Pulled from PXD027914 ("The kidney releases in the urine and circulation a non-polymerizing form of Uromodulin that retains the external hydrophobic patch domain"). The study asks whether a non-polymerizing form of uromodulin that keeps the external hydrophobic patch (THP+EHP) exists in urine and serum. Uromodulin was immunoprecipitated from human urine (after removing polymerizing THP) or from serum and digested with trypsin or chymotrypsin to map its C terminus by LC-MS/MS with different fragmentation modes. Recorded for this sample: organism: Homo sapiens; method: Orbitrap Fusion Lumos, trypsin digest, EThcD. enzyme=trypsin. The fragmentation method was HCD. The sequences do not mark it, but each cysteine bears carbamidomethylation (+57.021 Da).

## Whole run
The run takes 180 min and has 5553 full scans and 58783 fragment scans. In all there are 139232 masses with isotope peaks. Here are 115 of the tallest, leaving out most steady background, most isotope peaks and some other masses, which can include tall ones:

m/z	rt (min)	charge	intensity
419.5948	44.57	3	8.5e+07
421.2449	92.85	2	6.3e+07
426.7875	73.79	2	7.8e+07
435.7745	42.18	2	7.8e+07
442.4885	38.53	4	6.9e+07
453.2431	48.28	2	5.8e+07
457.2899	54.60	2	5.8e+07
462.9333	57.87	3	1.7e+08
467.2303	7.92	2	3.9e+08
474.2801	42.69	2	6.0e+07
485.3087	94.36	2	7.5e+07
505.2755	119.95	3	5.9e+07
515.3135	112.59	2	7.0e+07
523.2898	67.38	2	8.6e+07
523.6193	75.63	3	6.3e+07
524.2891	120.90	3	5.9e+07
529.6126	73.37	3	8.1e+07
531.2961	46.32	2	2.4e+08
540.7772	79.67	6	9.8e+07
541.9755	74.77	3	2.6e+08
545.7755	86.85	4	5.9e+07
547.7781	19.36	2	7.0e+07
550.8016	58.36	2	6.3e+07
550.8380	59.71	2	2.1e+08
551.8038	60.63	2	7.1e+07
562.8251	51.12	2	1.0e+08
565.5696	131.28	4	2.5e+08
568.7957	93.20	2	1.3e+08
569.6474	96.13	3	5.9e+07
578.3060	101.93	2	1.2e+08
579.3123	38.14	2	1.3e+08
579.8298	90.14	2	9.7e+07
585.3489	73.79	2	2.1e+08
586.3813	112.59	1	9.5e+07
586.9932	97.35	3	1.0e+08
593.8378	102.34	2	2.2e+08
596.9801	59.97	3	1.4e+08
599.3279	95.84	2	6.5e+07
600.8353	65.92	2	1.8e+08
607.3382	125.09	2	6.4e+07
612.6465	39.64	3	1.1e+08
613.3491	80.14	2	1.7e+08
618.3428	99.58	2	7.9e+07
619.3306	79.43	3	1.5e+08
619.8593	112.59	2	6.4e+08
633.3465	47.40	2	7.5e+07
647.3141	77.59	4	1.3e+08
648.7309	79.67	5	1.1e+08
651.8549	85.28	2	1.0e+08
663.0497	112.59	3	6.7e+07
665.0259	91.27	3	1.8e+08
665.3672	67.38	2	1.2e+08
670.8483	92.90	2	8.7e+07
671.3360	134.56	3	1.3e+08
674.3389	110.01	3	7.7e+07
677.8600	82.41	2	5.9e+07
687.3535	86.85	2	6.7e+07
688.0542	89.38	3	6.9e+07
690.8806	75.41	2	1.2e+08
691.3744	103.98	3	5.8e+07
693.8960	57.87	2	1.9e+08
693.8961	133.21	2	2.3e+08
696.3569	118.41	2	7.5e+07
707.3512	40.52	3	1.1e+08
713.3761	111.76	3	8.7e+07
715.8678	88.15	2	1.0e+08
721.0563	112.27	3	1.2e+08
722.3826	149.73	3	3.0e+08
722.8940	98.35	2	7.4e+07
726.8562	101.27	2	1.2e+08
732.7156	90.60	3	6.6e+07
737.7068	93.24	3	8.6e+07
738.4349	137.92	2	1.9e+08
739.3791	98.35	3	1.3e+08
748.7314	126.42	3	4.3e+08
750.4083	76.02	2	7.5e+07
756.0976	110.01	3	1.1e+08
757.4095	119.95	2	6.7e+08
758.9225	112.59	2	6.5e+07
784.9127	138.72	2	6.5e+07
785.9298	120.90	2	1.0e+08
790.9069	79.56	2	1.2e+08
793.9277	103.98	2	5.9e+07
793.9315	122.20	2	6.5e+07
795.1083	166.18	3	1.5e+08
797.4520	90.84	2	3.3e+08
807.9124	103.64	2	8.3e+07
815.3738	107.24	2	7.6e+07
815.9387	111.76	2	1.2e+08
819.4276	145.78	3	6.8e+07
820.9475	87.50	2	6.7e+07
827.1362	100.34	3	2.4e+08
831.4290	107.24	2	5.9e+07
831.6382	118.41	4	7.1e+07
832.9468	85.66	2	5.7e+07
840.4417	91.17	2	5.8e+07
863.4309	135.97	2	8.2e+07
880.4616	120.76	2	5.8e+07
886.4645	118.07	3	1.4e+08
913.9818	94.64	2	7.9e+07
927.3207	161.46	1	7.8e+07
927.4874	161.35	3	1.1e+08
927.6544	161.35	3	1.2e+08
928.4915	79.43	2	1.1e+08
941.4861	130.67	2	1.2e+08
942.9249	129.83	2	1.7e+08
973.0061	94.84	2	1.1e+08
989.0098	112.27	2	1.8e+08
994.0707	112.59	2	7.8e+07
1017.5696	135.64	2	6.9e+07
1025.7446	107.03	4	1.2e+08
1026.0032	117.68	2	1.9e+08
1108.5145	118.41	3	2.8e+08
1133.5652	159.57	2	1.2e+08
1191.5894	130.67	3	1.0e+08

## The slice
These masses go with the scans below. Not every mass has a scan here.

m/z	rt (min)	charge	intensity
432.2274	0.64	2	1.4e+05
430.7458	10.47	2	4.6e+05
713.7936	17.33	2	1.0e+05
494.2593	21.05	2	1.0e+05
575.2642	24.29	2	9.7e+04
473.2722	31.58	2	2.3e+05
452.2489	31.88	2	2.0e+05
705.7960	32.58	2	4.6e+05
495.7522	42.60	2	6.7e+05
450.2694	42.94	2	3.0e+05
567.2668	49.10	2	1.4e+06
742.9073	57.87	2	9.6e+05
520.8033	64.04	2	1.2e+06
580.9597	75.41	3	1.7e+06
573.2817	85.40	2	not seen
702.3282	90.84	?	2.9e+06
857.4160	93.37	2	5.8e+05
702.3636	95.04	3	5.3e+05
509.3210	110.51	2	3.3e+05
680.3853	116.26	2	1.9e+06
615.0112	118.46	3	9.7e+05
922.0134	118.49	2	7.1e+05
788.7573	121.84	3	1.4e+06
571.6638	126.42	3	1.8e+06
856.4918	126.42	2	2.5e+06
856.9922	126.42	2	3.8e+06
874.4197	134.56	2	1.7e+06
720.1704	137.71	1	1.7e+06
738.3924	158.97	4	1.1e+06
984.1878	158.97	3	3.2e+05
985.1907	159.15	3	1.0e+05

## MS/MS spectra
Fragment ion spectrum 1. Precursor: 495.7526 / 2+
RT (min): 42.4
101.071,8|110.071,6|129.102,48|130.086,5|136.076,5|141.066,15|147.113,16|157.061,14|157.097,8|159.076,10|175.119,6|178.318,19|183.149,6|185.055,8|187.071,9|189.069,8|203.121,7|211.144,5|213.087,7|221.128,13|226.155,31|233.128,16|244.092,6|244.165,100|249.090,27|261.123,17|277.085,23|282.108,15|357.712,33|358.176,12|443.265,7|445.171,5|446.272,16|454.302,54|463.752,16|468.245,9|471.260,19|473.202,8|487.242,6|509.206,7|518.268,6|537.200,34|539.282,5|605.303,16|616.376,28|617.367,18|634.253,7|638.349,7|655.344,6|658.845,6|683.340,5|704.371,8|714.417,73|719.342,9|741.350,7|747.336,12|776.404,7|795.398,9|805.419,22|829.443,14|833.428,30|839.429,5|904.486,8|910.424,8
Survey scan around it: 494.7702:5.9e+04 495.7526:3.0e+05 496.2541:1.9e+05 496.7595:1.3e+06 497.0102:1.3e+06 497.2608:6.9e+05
Ions assigned: no assignments
Putative IDs: unidentified

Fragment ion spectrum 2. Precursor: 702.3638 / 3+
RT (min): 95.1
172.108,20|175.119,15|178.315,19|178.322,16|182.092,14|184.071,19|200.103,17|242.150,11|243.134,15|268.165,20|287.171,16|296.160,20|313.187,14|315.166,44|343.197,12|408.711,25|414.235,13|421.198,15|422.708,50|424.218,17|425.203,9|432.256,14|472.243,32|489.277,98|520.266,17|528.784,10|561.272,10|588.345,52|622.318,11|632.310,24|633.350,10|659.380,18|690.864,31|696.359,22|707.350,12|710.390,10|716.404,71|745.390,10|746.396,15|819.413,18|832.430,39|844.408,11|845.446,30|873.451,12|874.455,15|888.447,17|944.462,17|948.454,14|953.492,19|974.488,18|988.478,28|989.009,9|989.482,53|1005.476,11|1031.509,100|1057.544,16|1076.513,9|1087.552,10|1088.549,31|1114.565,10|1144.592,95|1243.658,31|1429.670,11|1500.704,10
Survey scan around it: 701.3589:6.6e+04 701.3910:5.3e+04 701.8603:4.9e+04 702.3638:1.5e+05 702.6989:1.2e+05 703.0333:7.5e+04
Ions assigned:
mz,ion
1031.509,y11
489.277,y5
1144.592,y12
716.404,y8
588.345,y6
422.708,b7-H2O^2
315.166,internal VGGT
832.430,y16^2
1243.658,y13
690.864,y14^2
845.446,y9
696.359,parent-H2O^3
172.108,a2
296.160,b3-NH3
953.492,y18^2
659.380,y7
974.488,y10
520.266,internal PWHV
424.218,b4-H2O
944.462,b8-NH3
200.103,b2
1057.544,b9-NH3
421.198,internal PWH
175.119,y1
243.134,internal LE
313.187,b3
182.092,b2-H2O
432.256,y4
707.350,b6-H2O
1429.670,b13-NH3
844.408,b7-H2O
1114.565,b10-NH3
633.350,internal PWHVL
1500.704,b14-NH3
528.784,b9-H2O^2
425.203,b4-NH3
989.009,y19^2
Putative IDs: {"QALEPWHVLGEEGAVGGTVR": 0.99}

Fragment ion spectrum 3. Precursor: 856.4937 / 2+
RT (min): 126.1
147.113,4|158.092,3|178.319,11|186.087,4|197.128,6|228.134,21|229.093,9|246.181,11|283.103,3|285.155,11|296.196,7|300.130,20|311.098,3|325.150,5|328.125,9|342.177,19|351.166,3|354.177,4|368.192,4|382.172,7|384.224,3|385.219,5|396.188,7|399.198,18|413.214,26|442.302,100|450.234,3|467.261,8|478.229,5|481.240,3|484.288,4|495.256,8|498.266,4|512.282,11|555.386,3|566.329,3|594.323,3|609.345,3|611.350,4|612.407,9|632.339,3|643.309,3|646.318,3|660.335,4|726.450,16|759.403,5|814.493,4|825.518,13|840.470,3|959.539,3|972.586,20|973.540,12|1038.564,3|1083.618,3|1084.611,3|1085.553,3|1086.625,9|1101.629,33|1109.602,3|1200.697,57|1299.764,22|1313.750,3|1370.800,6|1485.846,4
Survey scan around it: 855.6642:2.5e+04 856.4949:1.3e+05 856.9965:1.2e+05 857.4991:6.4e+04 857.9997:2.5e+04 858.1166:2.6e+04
Ions assigned:
mz,ion
442.302,y4
1200.697,y11
1101.629,y10
413.214,b4
1299.764,y12
228.134,b2
972.586,y9
300.130,internal NNA
342.177,b3
399.198,internal NNAV
726.450,y7
825.518,y8
246.181,y2
285.155,internal NAV
512.282,b5
612.407,y6
229.093,internal NN
495.256,b5-NH3
396.188,b4-NH3
296.196,internal PVV
1370.800,y13
197.128,internal PV
385.219,a4
325.150,b3-NH3
611.350,b6
186.087,internal NA
147.113,y1
484.288,a5
384.224,internal NAVV
594.323,b6-NH3
555.386,y5
1084.611,y10-NH3
158.092,internal NA-CO
1083.618,y10-H2O
Putative IDs: {"INNAVVEFVNGIPVVK": 0.99}

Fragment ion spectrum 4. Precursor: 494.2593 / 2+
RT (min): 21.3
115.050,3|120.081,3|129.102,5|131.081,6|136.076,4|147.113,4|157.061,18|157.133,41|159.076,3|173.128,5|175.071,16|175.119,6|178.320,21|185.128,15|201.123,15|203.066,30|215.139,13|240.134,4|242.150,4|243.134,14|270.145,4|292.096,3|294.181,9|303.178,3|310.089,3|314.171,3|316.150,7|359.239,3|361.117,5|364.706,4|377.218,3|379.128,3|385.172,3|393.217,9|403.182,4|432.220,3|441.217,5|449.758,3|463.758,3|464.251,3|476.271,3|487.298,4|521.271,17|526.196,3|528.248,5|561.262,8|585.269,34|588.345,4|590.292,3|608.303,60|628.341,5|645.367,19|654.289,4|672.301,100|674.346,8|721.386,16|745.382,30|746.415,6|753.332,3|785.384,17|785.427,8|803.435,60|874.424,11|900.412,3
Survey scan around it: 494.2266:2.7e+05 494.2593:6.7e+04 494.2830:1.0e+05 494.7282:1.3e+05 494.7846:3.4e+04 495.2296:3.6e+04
Ions assigned:
mz,ion
745.382,y6
243.134,b2
215.139,a2
874.424,y7
561.262,y4
674.346,y5
175.119,y1
314.171,b3
432.220,y3
303.178,y2
Putative IDs: {"IEALEEQR": 0.90}
Likely also present: SDISGSM(+15.99)FK (2+, m/z 494.23): y1 147.113, b2 203.066, y2 294.181, b3 316.150, b4 403.182, y3 441.217, y4 528.248, y5 585.269, y6 672.301, y7 785.384, y8 900.412

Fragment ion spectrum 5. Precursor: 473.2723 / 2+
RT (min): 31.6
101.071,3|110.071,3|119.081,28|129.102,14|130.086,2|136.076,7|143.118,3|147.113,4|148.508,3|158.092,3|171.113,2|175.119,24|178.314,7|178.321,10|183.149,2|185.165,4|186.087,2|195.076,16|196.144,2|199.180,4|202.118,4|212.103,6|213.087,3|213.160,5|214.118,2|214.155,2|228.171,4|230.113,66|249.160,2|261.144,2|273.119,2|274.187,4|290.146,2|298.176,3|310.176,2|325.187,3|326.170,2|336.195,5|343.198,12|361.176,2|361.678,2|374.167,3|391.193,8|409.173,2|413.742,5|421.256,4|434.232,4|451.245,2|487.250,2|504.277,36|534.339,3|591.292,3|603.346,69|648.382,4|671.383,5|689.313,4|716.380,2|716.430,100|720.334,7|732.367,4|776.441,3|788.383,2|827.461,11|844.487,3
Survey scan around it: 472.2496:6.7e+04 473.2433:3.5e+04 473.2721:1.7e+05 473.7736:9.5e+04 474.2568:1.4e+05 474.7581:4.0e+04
Ions assigned:
mz,ion
716.430,y6
603.346,y5
230.113,b2
504.277,y4
175.119,y1
343.198,b3
827.461,y7-NH3
391.193,y3
212.103,b2-H2O
213.160,internal IV
413.742,y7-H2O^2
202.118,a2
185.165,internal IV-CO
374.167,y3-NH3
213.087,b2-NH3
101.071,imm. Q
158.092,y1-NH3
325.187,b3-H2O
844.487,y7
290.146,y2
487.250,y4-NH3
273.119,y2-NH3
326.170,b3-NH3
Putative IDs: {"TQIVLTDR": 0.99}

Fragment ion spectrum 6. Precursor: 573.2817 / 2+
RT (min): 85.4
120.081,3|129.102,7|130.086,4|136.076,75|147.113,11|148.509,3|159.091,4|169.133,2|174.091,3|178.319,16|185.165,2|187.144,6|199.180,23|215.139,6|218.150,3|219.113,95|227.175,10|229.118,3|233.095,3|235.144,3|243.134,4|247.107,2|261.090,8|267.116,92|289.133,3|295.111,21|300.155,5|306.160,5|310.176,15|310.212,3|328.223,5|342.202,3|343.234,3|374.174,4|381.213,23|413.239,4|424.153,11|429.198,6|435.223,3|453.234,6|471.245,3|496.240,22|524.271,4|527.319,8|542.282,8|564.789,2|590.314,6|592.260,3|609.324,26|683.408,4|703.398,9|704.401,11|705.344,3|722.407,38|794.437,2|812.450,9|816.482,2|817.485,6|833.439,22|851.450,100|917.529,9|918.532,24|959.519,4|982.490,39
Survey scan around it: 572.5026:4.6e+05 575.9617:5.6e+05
Ions assigned:
mz,ion
851.450,y7
267.116,a2
136.076,imm. Y
982.490,y8
722.407,y6
609.324,y5
381.213,y3
833.439,y7-H2O
496.240,y4
295.111,b2
310.176,y2
147.113,y1
704.401,y6-H2O
424.153,b3
261.090,internal ME
129.102,y1-H2O
215.139,internal EL-CO
300.155,internal LDA
243.134,internal EL
130.086,y1-NH3
374.174,internal MEL
413.239,internal LLDA
471.245,internal ELLD
342.202,internal LLD
229.118,internal LD
233.095,internal ME-CO
Putative IDs: {"YMELLDAYK": 0.99}
Likely also present: LITLISDAVAK (2+, m/z 572.35): y2 218.150, b2 227.175, b3 328.223, y6 590.314, y7 703.398, y8 816.482, y9 917.529

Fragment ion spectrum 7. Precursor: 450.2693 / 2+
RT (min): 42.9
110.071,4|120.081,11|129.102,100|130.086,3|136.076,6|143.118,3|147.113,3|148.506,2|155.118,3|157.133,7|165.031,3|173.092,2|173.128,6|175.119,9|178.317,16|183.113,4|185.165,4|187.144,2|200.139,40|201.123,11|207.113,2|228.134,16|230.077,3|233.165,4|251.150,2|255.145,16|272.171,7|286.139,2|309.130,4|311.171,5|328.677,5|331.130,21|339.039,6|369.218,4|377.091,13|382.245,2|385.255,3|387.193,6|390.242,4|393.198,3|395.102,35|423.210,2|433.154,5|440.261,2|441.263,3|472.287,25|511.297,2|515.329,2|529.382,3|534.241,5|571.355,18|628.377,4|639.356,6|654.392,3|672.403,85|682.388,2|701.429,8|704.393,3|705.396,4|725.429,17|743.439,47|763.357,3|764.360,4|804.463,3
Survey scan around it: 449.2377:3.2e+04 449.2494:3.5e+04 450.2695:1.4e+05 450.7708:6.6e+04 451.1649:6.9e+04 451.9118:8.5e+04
Ions assigned:
mz,ion
472.287,y4
571.355,y5
255.145,y2-NH3
228.134,y4-NH3^2
201.123,b2
175.119,y1
272.171,y2
173.128,a2
311.171,b3-H2O
183.113,b2-H2O
441.263,parent-H2O^2
682.388,y6-NH3
Putative IDs: {"TVQVISPR": 0.95}

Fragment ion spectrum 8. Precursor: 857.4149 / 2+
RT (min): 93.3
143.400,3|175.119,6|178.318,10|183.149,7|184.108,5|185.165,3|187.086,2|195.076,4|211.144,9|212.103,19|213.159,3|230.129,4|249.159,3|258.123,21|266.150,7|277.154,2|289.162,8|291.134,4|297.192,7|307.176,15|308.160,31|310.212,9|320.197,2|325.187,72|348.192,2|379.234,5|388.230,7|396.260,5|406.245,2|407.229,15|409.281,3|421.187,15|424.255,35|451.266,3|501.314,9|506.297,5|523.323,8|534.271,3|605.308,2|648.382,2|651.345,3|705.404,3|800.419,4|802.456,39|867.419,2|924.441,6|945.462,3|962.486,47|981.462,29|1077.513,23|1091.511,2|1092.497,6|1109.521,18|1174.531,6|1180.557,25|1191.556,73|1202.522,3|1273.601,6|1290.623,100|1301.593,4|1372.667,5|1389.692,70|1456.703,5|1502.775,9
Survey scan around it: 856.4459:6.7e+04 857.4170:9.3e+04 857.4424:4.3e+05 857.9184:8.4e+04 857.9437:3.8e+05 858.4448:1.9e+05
Ions assigned:
mz,ion
981.462,y9
1180.557,y11
258.123,b2
1109.521,y10
421.187,b3
924.441,y8
175.119,y1
1092.497,y10-NH3
1456.703,y13
230.129,a2
534.271,b4
651.345,y5
451.266,y3
867.419,y7
605.308,b5
1091.511,y10-H2O
Putative IDs: {"AWYLAQGGSEAELYR": 0.99}
Likely also present: NPIVVNDCPGFLVNR (2+, m/z 857.44): b2 212.103, y2 289.162, b3 325.187, y3 388.230, b4 424.255, y4 501.314, b5 523.323, y5 648.382, y6 705.404, y7 802.456, y8 962.486, y9 1077.513, y10 1191.556, y11 1290.623, y12 1389.692, y13 1502.775

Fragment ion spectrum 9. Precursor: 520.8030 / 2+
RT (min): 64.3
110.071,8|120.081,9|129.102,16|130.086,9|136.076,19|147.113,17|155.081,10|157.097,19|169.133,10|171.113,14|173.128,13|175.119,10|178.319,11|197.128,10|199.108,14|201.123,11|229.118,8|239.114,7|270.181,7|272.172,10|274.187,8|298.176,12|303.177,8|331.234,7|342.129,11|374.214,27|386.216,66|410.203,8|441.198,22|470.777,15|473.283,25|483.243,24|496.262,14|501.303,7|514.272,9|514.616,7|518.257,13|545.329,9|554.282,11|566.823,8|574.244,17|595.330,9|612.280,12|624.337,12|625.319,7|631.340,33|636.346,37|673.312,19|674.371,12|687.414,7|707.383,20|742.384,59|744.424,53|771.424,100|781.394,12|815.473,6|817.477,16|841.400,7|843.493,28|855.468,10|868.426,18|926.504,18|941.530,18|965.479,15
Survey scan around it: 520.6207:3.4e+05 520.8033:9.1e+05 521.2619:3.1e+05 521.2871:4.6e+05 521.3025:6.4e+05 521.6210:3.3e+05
Ions assigned:
mz,ion
771.424,y7
386.216,y7^2
441.198,internal PEDV
157.097,b2
941.530,y9
147.113,y1
129.102,a2
674.371,y6
342.129,internal PED
554.282,internal PEDVI
201.123,y2-NH3
545.329,y5
130.086,y1-NH3
270.181,b3
625.319,internal PEDVIA
331.234,y3
Putative IDs: {"VGLPEDVIAK": 0.99}
Likely also present: TPVLLDEVR (2+, m/z 521.30): y1 175.119, b2 199.108, y2 274.187, b3 298.176, y4 518.257, y5 631.340, y6 744.424, y7 843.493

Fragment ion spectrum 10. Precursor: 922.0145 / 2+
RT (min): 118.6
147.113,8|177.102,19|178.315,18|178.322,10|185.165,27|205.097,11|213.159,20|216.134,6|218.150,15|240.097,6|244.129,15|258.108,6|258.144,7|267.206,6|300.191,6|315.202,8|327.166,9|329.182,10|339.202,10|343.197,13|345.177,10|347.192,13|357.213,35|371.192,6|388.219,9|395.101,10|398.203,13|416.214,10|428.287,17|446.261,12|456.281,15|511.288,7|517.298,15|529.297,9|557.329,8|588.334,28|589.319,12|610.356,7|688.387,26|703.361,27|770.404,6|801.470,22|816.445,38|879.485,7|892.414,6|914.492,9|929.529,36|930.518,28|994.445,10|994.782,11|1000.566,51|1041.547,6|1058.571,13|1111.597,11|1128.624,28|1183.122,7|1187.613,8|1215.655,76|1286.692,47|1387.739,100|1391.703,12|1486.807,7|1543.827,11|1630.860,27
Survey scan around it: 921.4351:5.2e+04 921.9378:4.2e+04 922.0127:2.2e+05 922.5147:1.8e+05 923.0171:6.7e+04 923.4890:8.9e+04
Ions assigned:
mz,ion
1387.739,y14
1215.655,y12
1000.566,y10
1286.692,y13
816.445,y8
929.529,y9
357.213,b4
1128.624,y11
588.334,y6
703.361,y7
185.165,a2
1630.860,y17
213.159,b2
428.287,a5
517.298,y5
244.129,internal VSG
218.150,y2
456.281,b5
347.192,y3
343.197,internal VSGV
446.261,y4
1543.827,y16
1111.597,y11-NH3
329.182,y3-H2O
339.202,b4-H2O
345.177,internal SGVT
914.492,b10
147.113,y1
557.329,b6
258.144,internal GVT
610.356,b7-H2O
1486.807,y15
371.192,internal LDAA
300.191,b3
258.108,internal DAA
Putative IDs: {"IVSGVTASQALLDAAVEAK": 0.99}

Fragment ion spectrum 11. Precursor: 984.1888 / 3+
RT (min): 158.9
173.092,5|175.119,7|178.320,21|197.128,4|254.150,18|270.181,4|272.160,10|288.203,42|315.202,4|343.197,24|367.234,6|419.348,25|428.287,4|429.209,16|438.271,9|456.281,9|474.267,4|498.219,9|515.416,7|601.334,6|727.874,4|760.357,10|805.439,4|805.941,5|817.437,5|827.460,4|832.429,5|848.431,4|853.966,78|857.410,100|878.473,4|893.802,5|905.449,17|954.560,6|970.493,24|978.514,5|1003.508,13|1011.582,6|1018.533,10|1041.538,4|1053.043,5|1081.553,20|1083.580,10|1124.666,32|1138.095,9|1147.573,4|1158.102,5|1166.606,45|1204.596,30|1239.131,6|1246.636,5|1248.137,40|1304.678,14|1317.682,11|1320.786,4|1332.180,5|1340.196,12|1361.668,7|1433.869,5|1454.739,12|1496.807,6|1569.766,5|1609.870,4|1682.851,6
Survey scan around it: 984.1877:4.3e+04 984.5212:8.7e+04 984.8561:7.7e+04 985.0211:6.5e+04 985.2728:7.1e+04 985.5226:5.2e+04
Ions assigned:
mz,ion
1166.606,y22^2
288.203,y2
1248.137,y23^2
1204.596,y11
343.197,b4
1081.553,y20^2
254.150,b3-H2O
905.449,y8
1304.678,y24^2
1003.508,y18^2
1454.739,y13
1340.196,y25^2
1317.682,y12
272.160,b3
1018.533,y9
438.271,b5-H2O
1138.095,y21^2
456.281,b5
175.119,y1
1682.851,y15
1496.807,b15
601.334,b6-H2O
1158.102,y22-NH3^2
893.802,y25^3
1569.766,y14
173.092,b2
978.514,parent-NH3^3
1332.180,b26^2
1053.043,y19^2
817.437,b16^2
474.267,y4
428.287,a5
315.202,a4
270.181,internal LGV
1147.573,y10
727.874,y13^2
848.431,y7
Putative IDs: {"ATVALYGLGVHSVIDHLGELGTCLADIR": 0.99}
Likely also present: IAITEANKLGIPVIGVVDTNSSPEGVDYIIPGNDDAIR (4+, m/z 984.77): y7 760.357, y8 857.410, b9 954.560, y9 970.493, b10 1011.582, y10 1083.580, b11 1124.666, y11 1246.636, b13 1320.786, y12 1361.668, b14 1433.869

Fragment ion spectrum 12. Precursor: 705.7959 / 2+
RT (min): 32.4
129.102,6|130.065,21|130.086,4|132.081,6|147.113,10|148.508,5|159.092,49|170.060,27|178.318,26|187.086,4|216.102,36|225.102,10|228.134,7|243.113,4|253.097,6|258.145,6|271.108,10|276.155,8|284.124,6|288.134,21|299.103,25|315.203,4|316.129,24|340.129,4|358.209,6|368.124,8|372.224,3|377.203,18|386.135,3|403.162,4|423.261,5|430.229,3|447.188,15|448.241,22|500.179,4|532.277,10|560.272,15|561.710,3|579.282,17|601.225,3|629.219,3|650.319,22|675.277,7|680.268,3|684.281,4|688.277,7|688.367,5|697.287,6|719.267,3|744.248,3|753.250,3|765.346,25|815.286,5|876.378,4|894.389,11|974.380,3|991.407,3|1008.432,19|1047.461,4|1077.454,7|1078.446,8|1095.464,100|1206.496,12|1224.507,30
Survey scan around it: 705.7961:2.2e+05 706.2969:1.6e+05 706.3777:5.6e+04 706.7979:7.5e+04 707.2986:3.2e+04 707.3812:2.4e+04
Ions assigned:
mz,ion
1095.464,y10
159.092,imm. W
1224.507,y11
765.346,y7
316.129,b2
650.319,y6
448.241,y4
288.134,a2
1008.432,y9
377.203,y3
579.282,y5
1206.496,y11-H2O
894.389,y8
147.113,y1
276.155,y2
1078.446,y10-NH3
1077.454,y10-H2O
258.145,y2-H2O
697.287,parent-NH3^2
129.102,y1-H2O
815.286,b7-NH3
403.162,b3
876.378,y8-H2O
500.179,b4-NH3
130.086,y1-NH3
991.407,y9-NH3
430.229,y4-H2O
744.248,b6-NH3
629.219,b5-NH3
Putative IDs: {"WESNEDAMATEK": 0.99}

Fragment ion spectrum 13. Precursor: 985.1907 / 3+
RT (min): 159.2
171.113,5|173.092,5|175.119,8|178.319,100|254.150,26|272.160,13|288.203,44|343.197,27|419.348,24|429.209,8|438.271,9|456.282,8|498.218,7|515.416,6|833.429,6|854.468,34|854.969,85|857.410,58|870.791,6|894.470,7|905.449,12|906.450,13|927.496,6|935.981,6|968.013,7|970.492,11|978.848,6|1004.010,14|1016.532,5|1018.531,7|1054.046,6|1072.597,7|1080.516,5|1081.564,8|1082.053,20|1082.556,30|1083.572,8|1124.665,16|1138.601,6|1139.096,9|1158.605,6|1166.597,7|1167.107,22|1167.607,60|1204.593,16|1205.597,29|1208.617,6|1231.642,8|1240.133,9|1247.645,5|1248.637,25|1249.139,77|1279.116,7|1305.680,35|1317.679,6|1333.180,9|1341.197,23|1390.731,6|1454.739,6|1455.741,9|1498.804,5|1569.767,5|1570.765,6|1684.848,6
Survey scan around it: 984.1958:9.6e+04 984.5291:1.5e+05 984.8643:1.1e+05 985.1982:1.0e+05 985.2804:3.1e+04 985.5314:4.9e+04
Ions assigned:
mz,ion
1167.607,y22^2 iso2
288.203,y2
1205.597,y11 iso1
343.197,b4
254.150,b3-H2O
1167.107,y22^2 iso1
1204.593,y11
272.160,b3
906.450,y8 iso1
905.449,y8
1455.741,y13 iso1
438.271,b5-H2O
175.119,y1
456.282,b5
1018.531,y9
1166.597,y22^2
1317.679,y12
1454.739,y13
1570.765,y14 iso1
173.092,b2
1569.767,y14
Putative IDs: {"ATVALYGLGVHSVIDHLGELGTCLADIR via the M+3 peak": 0.99}

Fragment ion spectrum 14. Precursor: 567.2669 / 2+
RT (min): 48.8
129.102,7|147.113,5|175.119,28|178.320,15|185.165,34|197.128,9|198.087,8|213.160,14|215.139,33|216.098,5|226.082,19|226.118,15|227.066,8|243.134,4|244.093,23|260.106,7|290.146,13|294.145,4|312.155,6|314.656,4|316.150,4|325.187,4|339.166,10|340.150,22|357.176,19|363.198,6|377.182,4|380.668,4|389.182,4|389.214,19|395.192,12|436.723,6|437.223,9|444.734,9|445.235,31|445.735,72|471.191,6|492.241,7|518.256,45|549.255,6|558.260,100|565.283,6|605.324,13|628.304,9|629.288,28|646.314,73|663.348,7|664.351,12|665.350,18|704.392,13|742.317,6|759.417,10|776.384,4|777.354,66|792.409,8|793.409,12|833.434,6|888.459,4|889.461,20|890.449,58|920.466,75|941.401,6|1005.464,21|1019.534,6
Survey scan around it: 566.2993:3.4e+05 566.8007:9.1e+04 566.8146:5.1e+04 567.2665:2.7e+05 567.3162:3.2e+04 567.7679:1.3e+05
Ions assigned:
mz,ion
558.260,parent-H2O^2
646.314,y5
777.354,y6
518.256,y4
175.119,y1
629.288,y5-NH3
244.093,b2
340.150,b3-NH3
1005.464,y8
389.214,y3
357.176,b3
226.082,b2-H2O
290.146,y2
339.166,b3-H2O
628.304,y5-H2O
227.066,b2-NH3
260.106,internal MQ
471.191,b4-NH3
436.723,y7-H2O^2
941.401,b8-H2O
216.098,a2
389.182,y6^2
380.668,y6-NH3^2
314.656,y5-H2O^2
Putative IDs: {"QDLMQEVDR": 0.99}

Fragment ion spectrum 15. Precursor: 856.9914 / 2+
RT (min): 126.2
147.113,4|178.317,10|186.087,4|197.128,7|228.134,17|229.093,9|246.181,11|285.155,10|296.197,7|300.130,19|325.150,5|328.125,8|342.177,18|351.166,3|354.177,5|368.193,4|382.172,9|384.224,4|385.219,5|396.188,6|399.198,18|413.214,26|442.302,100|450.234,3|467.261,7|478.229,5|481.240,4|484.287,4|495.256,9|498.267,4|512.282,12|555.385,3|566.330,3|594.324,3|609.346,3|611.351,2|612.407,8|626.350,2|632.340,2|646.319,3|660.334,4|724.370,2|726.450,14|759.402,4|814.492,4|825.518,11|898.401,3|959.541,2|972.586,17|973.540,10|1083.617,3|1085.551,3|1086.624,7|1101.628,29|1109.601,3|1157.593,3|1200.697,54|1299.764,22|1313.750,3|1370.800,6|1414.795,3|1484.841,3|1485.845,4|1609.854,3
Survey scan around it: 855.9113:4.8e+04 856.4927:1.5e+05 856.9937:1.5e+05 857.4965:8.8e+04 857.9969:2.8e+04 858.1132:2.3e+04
Ions assigned:
mz,ion
442.302,y4
1200.697,y11
1101.628,y10
413.214,b4
1299.764,y12
300.130,internal NNA
342.177,b3
399.198,internal NNAV
228.134,b2
972.586,y9
726.450,y7
512.282,b5
825.518,y8
246.181,y2
285.155,internal NAV
495.256,b5-NH3
229.093,internal NN
612.407,y6
197.128,internal PV
296.197,internal PVV
396.188,b4-NH3
1370.800,y13
385.219,a4
325.150,b3-NH3
384.224,internal NAVV
484.287,a5
147.113,y1
186.087,internal NA
1485.845,y14 iso1
594.324,b6-NH3
1157.593,b11
555.385,y5
1083.617,y10-H2O
1484.841,y14
611.351,b6
Putative IDs: {"INNAVVEFVNGIPVVK via the M+1 peak": 0.99}

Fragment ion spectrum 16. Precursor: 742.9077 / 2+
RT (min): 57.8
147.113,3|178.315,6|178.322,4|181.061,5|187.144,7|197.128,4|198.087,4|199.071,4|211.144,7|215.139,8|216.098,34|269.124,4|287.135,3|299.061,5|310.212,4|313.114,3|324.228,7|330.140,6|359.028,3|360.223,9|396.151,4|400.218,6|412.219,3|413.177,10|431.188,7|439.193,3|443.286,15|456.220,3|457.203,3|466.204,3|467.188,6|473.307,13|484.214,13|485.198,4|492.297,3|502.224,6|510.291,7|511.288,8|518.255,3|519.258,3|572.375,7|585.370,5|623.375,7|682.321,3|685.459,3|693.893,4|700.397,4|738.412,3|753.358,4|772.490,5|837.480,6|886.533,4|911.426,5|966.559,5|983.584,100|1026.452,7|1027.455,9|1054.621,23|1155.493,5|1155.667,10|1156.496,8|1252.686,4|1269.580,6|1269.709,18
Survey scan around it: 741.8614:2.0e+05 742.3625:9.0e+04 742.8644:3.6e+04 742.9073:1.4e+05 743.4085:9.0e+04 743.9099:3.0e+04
Ions assigned:
mz,ion
983.584,y9
216.098,b2
1054.621,y10
1269.709,y12
473.307,y4
484.214,b5-H2O
1155.667,y11
413.177,b4-H2O
360.223,y3
511.288,internal PNSLV
572.375,y5
431.188,b4
502.224,b5
330.140,b3
966.559,y9-NH3
772.490,y7
199.071,b2-NH3
269.124,internal NTA-H2O
1252.686,y12-NH3
886.533,y8
198.087,b2-H2O
485.198,b5-NH3
147.113,y1
492.297,y9^2
313.114,b3-NH3
685.459,y6
412.219,internal PNSL
287.135,internal NTA
Putative IDs: {"SQNTAPNSLVINVK": 0.99}

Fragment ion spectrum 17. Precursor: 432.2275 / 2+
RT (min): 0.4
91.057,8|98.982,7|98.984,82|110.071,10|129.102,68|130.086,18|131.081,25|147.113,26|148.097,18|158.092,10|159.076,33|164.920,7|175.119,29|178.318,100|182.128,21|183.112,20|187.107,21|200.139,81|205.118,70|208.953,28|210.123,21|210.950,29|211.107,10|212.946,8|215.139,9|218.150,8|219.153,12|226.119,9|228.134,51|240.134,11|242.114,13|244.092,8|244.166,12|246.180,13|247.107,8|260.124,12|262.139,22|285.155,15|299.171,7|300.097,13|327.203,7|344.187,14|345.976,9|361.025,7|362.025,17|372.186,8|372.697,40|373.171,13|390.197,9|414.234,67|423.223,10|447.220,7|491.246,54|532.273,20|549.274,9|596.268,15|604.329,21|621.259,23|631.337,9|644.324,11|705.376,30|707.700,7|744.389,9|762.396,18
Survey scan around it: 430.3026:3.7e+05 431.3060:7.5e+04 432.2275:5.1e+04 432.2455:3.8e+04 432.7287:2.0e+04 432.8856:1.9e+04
Ions assigned:
mz,ion
129.102,y1-H2O
491.246,y4
372.697,y7-H2O^2
159.076,b2
705.376,y6
147.113,y1
131.081,a2
262.139,y2
604.329,y5
762.396,y7
130.086,y1-NH3
344.187,y6-H2O^2
242.114,b3-H2O
373.171,y3-NH3
260.124,b3
423.223,parent-H2O^2
390.197,y3
744.389,y7-H2O
372.186,y3-H2O
Putative IDs: {"TGTLTQDK": 0.99}

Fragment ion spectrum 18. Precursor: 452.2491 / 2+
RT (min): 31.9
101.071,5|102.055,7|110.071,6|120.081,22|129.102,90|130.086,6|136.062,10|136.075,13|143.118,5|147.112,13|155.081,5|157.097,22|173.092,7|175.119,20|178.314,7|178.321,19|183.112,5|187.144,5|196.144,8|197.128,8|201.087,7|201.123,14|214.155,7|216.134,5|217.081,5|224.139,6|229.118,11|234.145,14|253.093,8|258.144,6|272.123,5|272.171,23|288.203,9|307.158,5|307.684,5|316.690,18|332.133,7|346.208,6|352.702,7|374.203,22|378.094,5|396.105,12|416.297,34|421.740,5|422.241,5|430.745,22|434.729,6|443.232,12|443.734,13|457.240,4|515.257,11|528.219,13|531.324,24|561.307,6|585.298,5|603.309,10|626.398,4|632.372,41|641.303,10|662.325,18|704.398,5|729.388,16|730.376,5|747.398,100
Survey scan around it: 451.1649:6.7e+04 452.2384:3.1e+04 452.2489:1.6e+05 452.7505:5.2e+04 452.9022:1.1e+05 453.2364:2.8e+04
Ions assigned:
mz,ion
747.398,y6
129.102,a1
632.372,y5
416.297,y3
531.324,y4
157.097,b1
374.203,y6^2
175.119,y1
316.690,y5^2
443.734,parent-NH3^2
288.203,y2
272.123,b2
307.684,y5-H2O^2
217.081,internal DT
730.376,y6-NH3
Putative IDs: {"(+43.01)-IDTDKIR": 0.80}

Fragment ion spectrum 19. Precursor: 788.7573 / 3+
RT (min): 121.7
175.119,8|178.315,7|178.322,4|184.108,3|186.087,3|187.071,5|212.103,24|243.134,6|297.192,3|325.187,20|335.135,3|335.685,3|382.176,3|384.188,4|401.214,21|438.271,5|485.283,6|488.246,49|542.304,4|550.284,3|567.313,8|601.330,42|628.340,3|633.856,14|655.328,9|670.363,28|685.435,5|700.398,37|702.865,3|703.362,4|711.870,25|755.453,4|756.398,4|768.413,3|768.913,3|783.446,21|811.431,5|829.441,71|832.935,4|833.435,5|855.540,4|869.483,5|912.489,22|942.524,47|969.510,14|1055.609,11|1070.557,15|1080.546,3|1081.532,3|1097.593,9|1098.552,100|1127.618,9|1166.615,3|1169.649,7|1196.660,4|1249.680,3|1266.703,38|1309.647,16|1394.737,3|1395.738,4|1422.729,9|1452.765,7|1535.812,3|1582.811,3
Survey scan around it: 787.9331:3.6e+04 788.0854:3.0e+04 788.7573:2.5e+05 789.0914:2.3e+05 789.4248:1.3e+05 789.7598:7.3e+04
Ions assigned:
mz,ion
1098.552,b10
829.441,y7
488.246,y4
942.524,y8
601.330,y5
1266.703,y11
700.398,y6
670.363,b6
711.870,b13^2
212.103,internal PN
912.489,b8
783.446,b7
401.214,y3
325.187,internal PNL
1309.647,b12
1070.557,a10
633.856,y11^2
969.510,b9
1055.609,y9
1422.729,b13
655.328,b12^2
567.313,internal PNLLE
175.119,y1
1169.649,y10
1452.765,y13
485.283,b4
243.134,internal IE
438.271,internal PNLL
833.435,b15^2 iso1
187.071,internal EG
811.431,y7-H2O
755.453,a7
542.304,b5
703.362,b13-NH3^2
384.188,y3-NH3
832.935,b15^2
1395.738,y12
1081.532,b10-NH3
702.865,b13-H2O^2
768.913,b14^2 iso1
184.108,internal PN-CO
1080.546,b10-H2O
768.413,b14^2
1394.737,a13
1535.812,b14
1249.680,y11-NH3
335.685,b6^2
186.087,internal GQ
Putative IDs: {"RTNLGQIEGEPNLLEVLSPER": 0.99}

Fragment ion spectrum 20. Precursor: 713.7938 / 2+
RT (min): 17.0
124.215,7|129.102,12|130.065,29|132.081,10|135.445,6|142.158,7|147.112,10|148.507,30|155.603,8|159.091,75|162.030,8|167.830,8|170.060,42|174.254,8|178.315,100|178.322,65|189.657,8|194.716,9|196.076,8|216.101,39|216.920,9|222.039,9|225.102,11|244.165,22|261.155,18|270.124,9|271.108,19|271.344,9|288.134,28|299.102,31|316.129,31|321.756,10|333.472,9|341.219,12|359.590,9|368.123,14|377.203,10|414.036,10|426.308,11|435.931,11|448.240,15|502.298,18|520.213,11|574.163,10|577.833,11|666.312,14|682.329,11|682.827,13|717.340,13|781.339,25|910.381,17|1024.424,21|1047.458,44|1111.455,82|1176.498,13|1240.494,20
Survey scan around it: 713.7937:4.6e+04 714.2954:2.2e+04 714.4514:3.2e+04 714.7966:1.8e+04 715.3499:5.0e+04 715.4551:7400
Against scan 12, this peptide measures about 16.00 Da heavier. The peaks in common include that scan's b2, y1, y3 and y4. Shifted by that mass: that scan's y6 to 666.312, y7 to 781.339, y8 to 910.381, y9 to 1024.424, y10 to 1111.455.
Ions assigned:
mz,ion
1111.455,y10
159.091,imm. W
1047.458,y10-CH4SO
316.129,b2
288.134,a2
781.339,y7
1024.424,y9
1240.494,y11
910.381,y8
448.240,y4
666.312,y6
1176.498,y11-CH4SO
717.340,y7-CH4SO
129.102,y1-H2O
377.203,y3
147.112,y1
Putative IDs: {"WESNEDAM(+15.99)ATEK": 0.99}

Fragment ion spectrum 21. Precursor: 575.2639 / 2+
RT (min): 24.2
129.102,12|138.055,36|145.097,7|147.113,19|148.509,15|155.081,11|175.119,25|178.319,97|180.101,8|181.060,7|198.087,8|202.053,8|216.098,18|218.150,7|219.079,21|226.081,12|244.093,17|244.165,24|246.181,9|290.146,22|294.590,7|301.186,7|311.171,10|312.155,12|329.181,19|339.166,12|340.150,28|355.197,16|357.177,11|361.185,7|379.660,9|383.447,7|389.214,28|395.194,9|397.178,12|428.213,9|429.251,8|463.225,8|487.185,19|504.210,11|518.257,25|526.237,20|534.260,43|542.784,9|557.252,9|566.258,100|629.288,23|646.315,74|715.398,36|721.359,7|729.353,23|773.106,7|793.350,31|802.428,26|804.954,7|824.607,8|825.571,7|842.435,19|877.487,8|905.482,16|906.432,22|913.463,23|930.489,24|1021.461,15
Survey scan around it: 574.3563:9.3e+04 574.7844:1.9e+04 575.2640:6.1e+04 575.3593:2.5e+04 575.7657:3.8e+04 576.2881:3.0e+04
Compared with scan 14, this peptide measures about 15.99 Da heavier. The peaks in common include that scan's b2, b3, y1, y2, y3, y4 and y5. Shifted by that mass, divided by the ion's charge: that scan's y6 to 793.350, y6^2 to 397.178, y8 to 1021.461.
Ions assigned:
mz,ion
566.258,parent-H2O^2
646.315,y5
793.350,y6
389.214,y3
340.150,b3-NH3
175.119,y1
518.257,y4
729.353,y6-CH4SO
629.288,y5-NH3
906.432,y7
290.146,y2
329.181,a3
842.435,y7-CH4SO
487.185,b4-NH3
216.098,a2
244.093,b2
1021.461,y8
226.081,b2-H2O
339.166,b3-H2O
397.178,y6^2
504.210,b4
357.177,b3
Putative IDs: {"QDLM(+15.99)QEVDR": 0.99}

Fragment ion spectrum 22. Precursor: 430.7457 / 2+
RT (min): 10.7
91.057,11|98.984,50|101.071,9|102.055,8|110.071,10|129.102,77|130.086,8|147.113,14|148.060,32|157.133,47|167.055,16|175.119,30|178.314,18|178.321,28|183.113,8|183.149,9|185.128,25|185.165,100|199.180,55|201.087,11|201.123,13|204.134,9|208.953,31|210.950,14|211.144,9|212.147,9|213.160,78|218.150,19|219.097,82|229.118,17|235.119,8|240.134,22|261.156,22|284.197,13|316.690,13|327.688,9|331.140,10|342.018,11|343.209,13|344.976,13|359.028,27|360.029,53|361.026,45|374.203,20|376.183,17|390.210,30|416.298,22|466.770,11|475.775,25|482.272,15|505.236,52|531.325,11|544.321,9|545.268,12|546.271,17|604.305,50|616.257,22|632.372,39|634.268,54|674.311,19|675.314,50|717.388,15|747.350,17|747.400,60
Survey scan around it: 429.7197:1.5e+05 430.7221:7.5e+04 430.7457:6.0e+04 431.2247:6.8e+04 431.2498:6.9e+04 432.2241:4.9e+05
Ions assigned:
mz,ion
747.400,y6
632.372,y5
175.119,y1
416.298,y3
374.203,y6^2
229.118,b2
316.690,y5^2
201.123,a2
531.325,y4
Putative IDs: {"IDTDKIR": 0.90}

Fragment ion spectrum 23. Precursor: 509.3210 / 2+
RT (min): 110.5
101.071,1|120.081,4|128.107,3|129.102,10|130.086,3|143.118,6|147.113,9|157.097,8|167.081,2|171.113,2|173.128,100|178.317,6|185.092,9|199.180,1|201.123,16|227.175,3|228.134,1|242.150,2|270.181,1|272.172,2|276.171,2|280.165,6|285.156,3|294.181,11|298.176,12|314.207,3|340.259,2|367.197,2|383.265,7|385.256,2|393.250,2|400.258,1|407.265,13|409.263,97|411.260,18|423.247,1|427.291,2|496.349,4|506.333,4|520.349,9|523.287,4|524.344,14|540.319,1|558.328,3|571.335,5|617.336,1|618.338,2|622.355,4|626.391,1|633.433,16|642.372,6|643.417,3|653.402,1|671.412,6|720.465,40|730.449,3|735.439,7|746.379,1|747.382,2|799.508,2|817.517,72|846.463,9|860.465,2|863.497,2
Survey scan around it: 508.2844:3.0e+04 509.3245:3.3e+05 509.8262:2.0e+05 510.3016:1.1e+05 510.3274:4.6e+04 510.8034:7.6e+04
Ions assigned:
mz,ion
173.128,a2
409.263,y7^2
817.517,y7
720.465,y6
411.260,internal IPSL
633.433,y5
201.123,b2
524.344,internal PSLIL
407.265,y3
298.176,b3
294.181,y2
129.102,y1-H2O
147.113,y1
185.092,internal PS
520.349,y4
157.097,internal PS-CO
671.412,internal PSLILF
280.165,b3-H2O
120.081,imm. F
314.207,internal SLI
227.175,internal LI
130.086,y1-NH3
427.291,internal SLIL
167.081,internal PS-H2O
276.171,y2-H2O
799.508,y7-H2O
367.197,b4-H2O
340.259,internal LIL
400.258,y7-H2O^2
199.180,internal LI-CO
270.181,a3
Putative IDs: {"SIPSLILFK": 0.99}

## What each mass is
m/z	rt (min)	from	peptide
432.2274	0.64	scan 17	TGTLTQDK
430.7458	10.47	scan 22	IDTDKIR
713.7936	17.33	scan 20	WESNEDAM(+15.99)ATEK
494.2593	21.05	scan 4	IEALEEQR
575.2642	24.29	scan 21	QDLM(+15.99)QEVDR
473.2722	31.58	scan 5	TQIVLTDR
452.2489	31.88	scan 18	(+43.01)-IDTDKIR (uncertain)
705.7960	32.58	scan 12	WESNEDAMATEK
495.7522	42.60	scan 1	no label
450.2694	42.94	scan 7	TVQVISPR
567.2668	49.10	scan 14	QDLMQEVDR
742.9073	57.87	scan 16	SQNTAPNSLVINVK
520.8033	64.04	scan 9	VGLPEDVIAK
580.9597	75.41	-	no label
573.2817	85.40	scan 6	YMELLDAYK
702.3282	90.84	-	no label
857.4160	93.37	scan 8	AWYLAQGGSEAELYR
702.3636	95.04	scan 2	QALEPWHVLGEEGAVGGTVR
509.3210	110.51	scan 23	SIPSLILFK
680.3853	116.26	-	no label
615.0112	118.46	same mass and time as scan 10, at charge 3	IVSGVTASQALLDAAVEAK
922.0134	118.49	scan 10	IVSGVTASQALLDAAVEAK
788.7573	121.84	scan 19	RTNLGQIEGEPNLLEVLSPER
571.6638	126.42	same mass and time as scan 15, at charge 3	INNAVVEFVNGIPVVK via the M+1 peak
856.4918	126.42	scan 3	INNAVVEFVNGIPVVK
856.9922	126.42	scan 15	INNAVVEFVNGIPVVK via the M+1 peak
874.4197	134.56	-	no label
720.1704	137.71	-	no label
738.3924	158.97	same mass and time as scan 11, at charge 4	ATVALYGLGVHSVIDHLGELGTCLADIR
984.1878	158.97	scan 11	ATVALYGLGVHSVIDHLGELGTCLADIR
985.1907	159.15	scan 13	ATVALYGLGVHSVIDHLGELGTCLADIR via the M+3 peak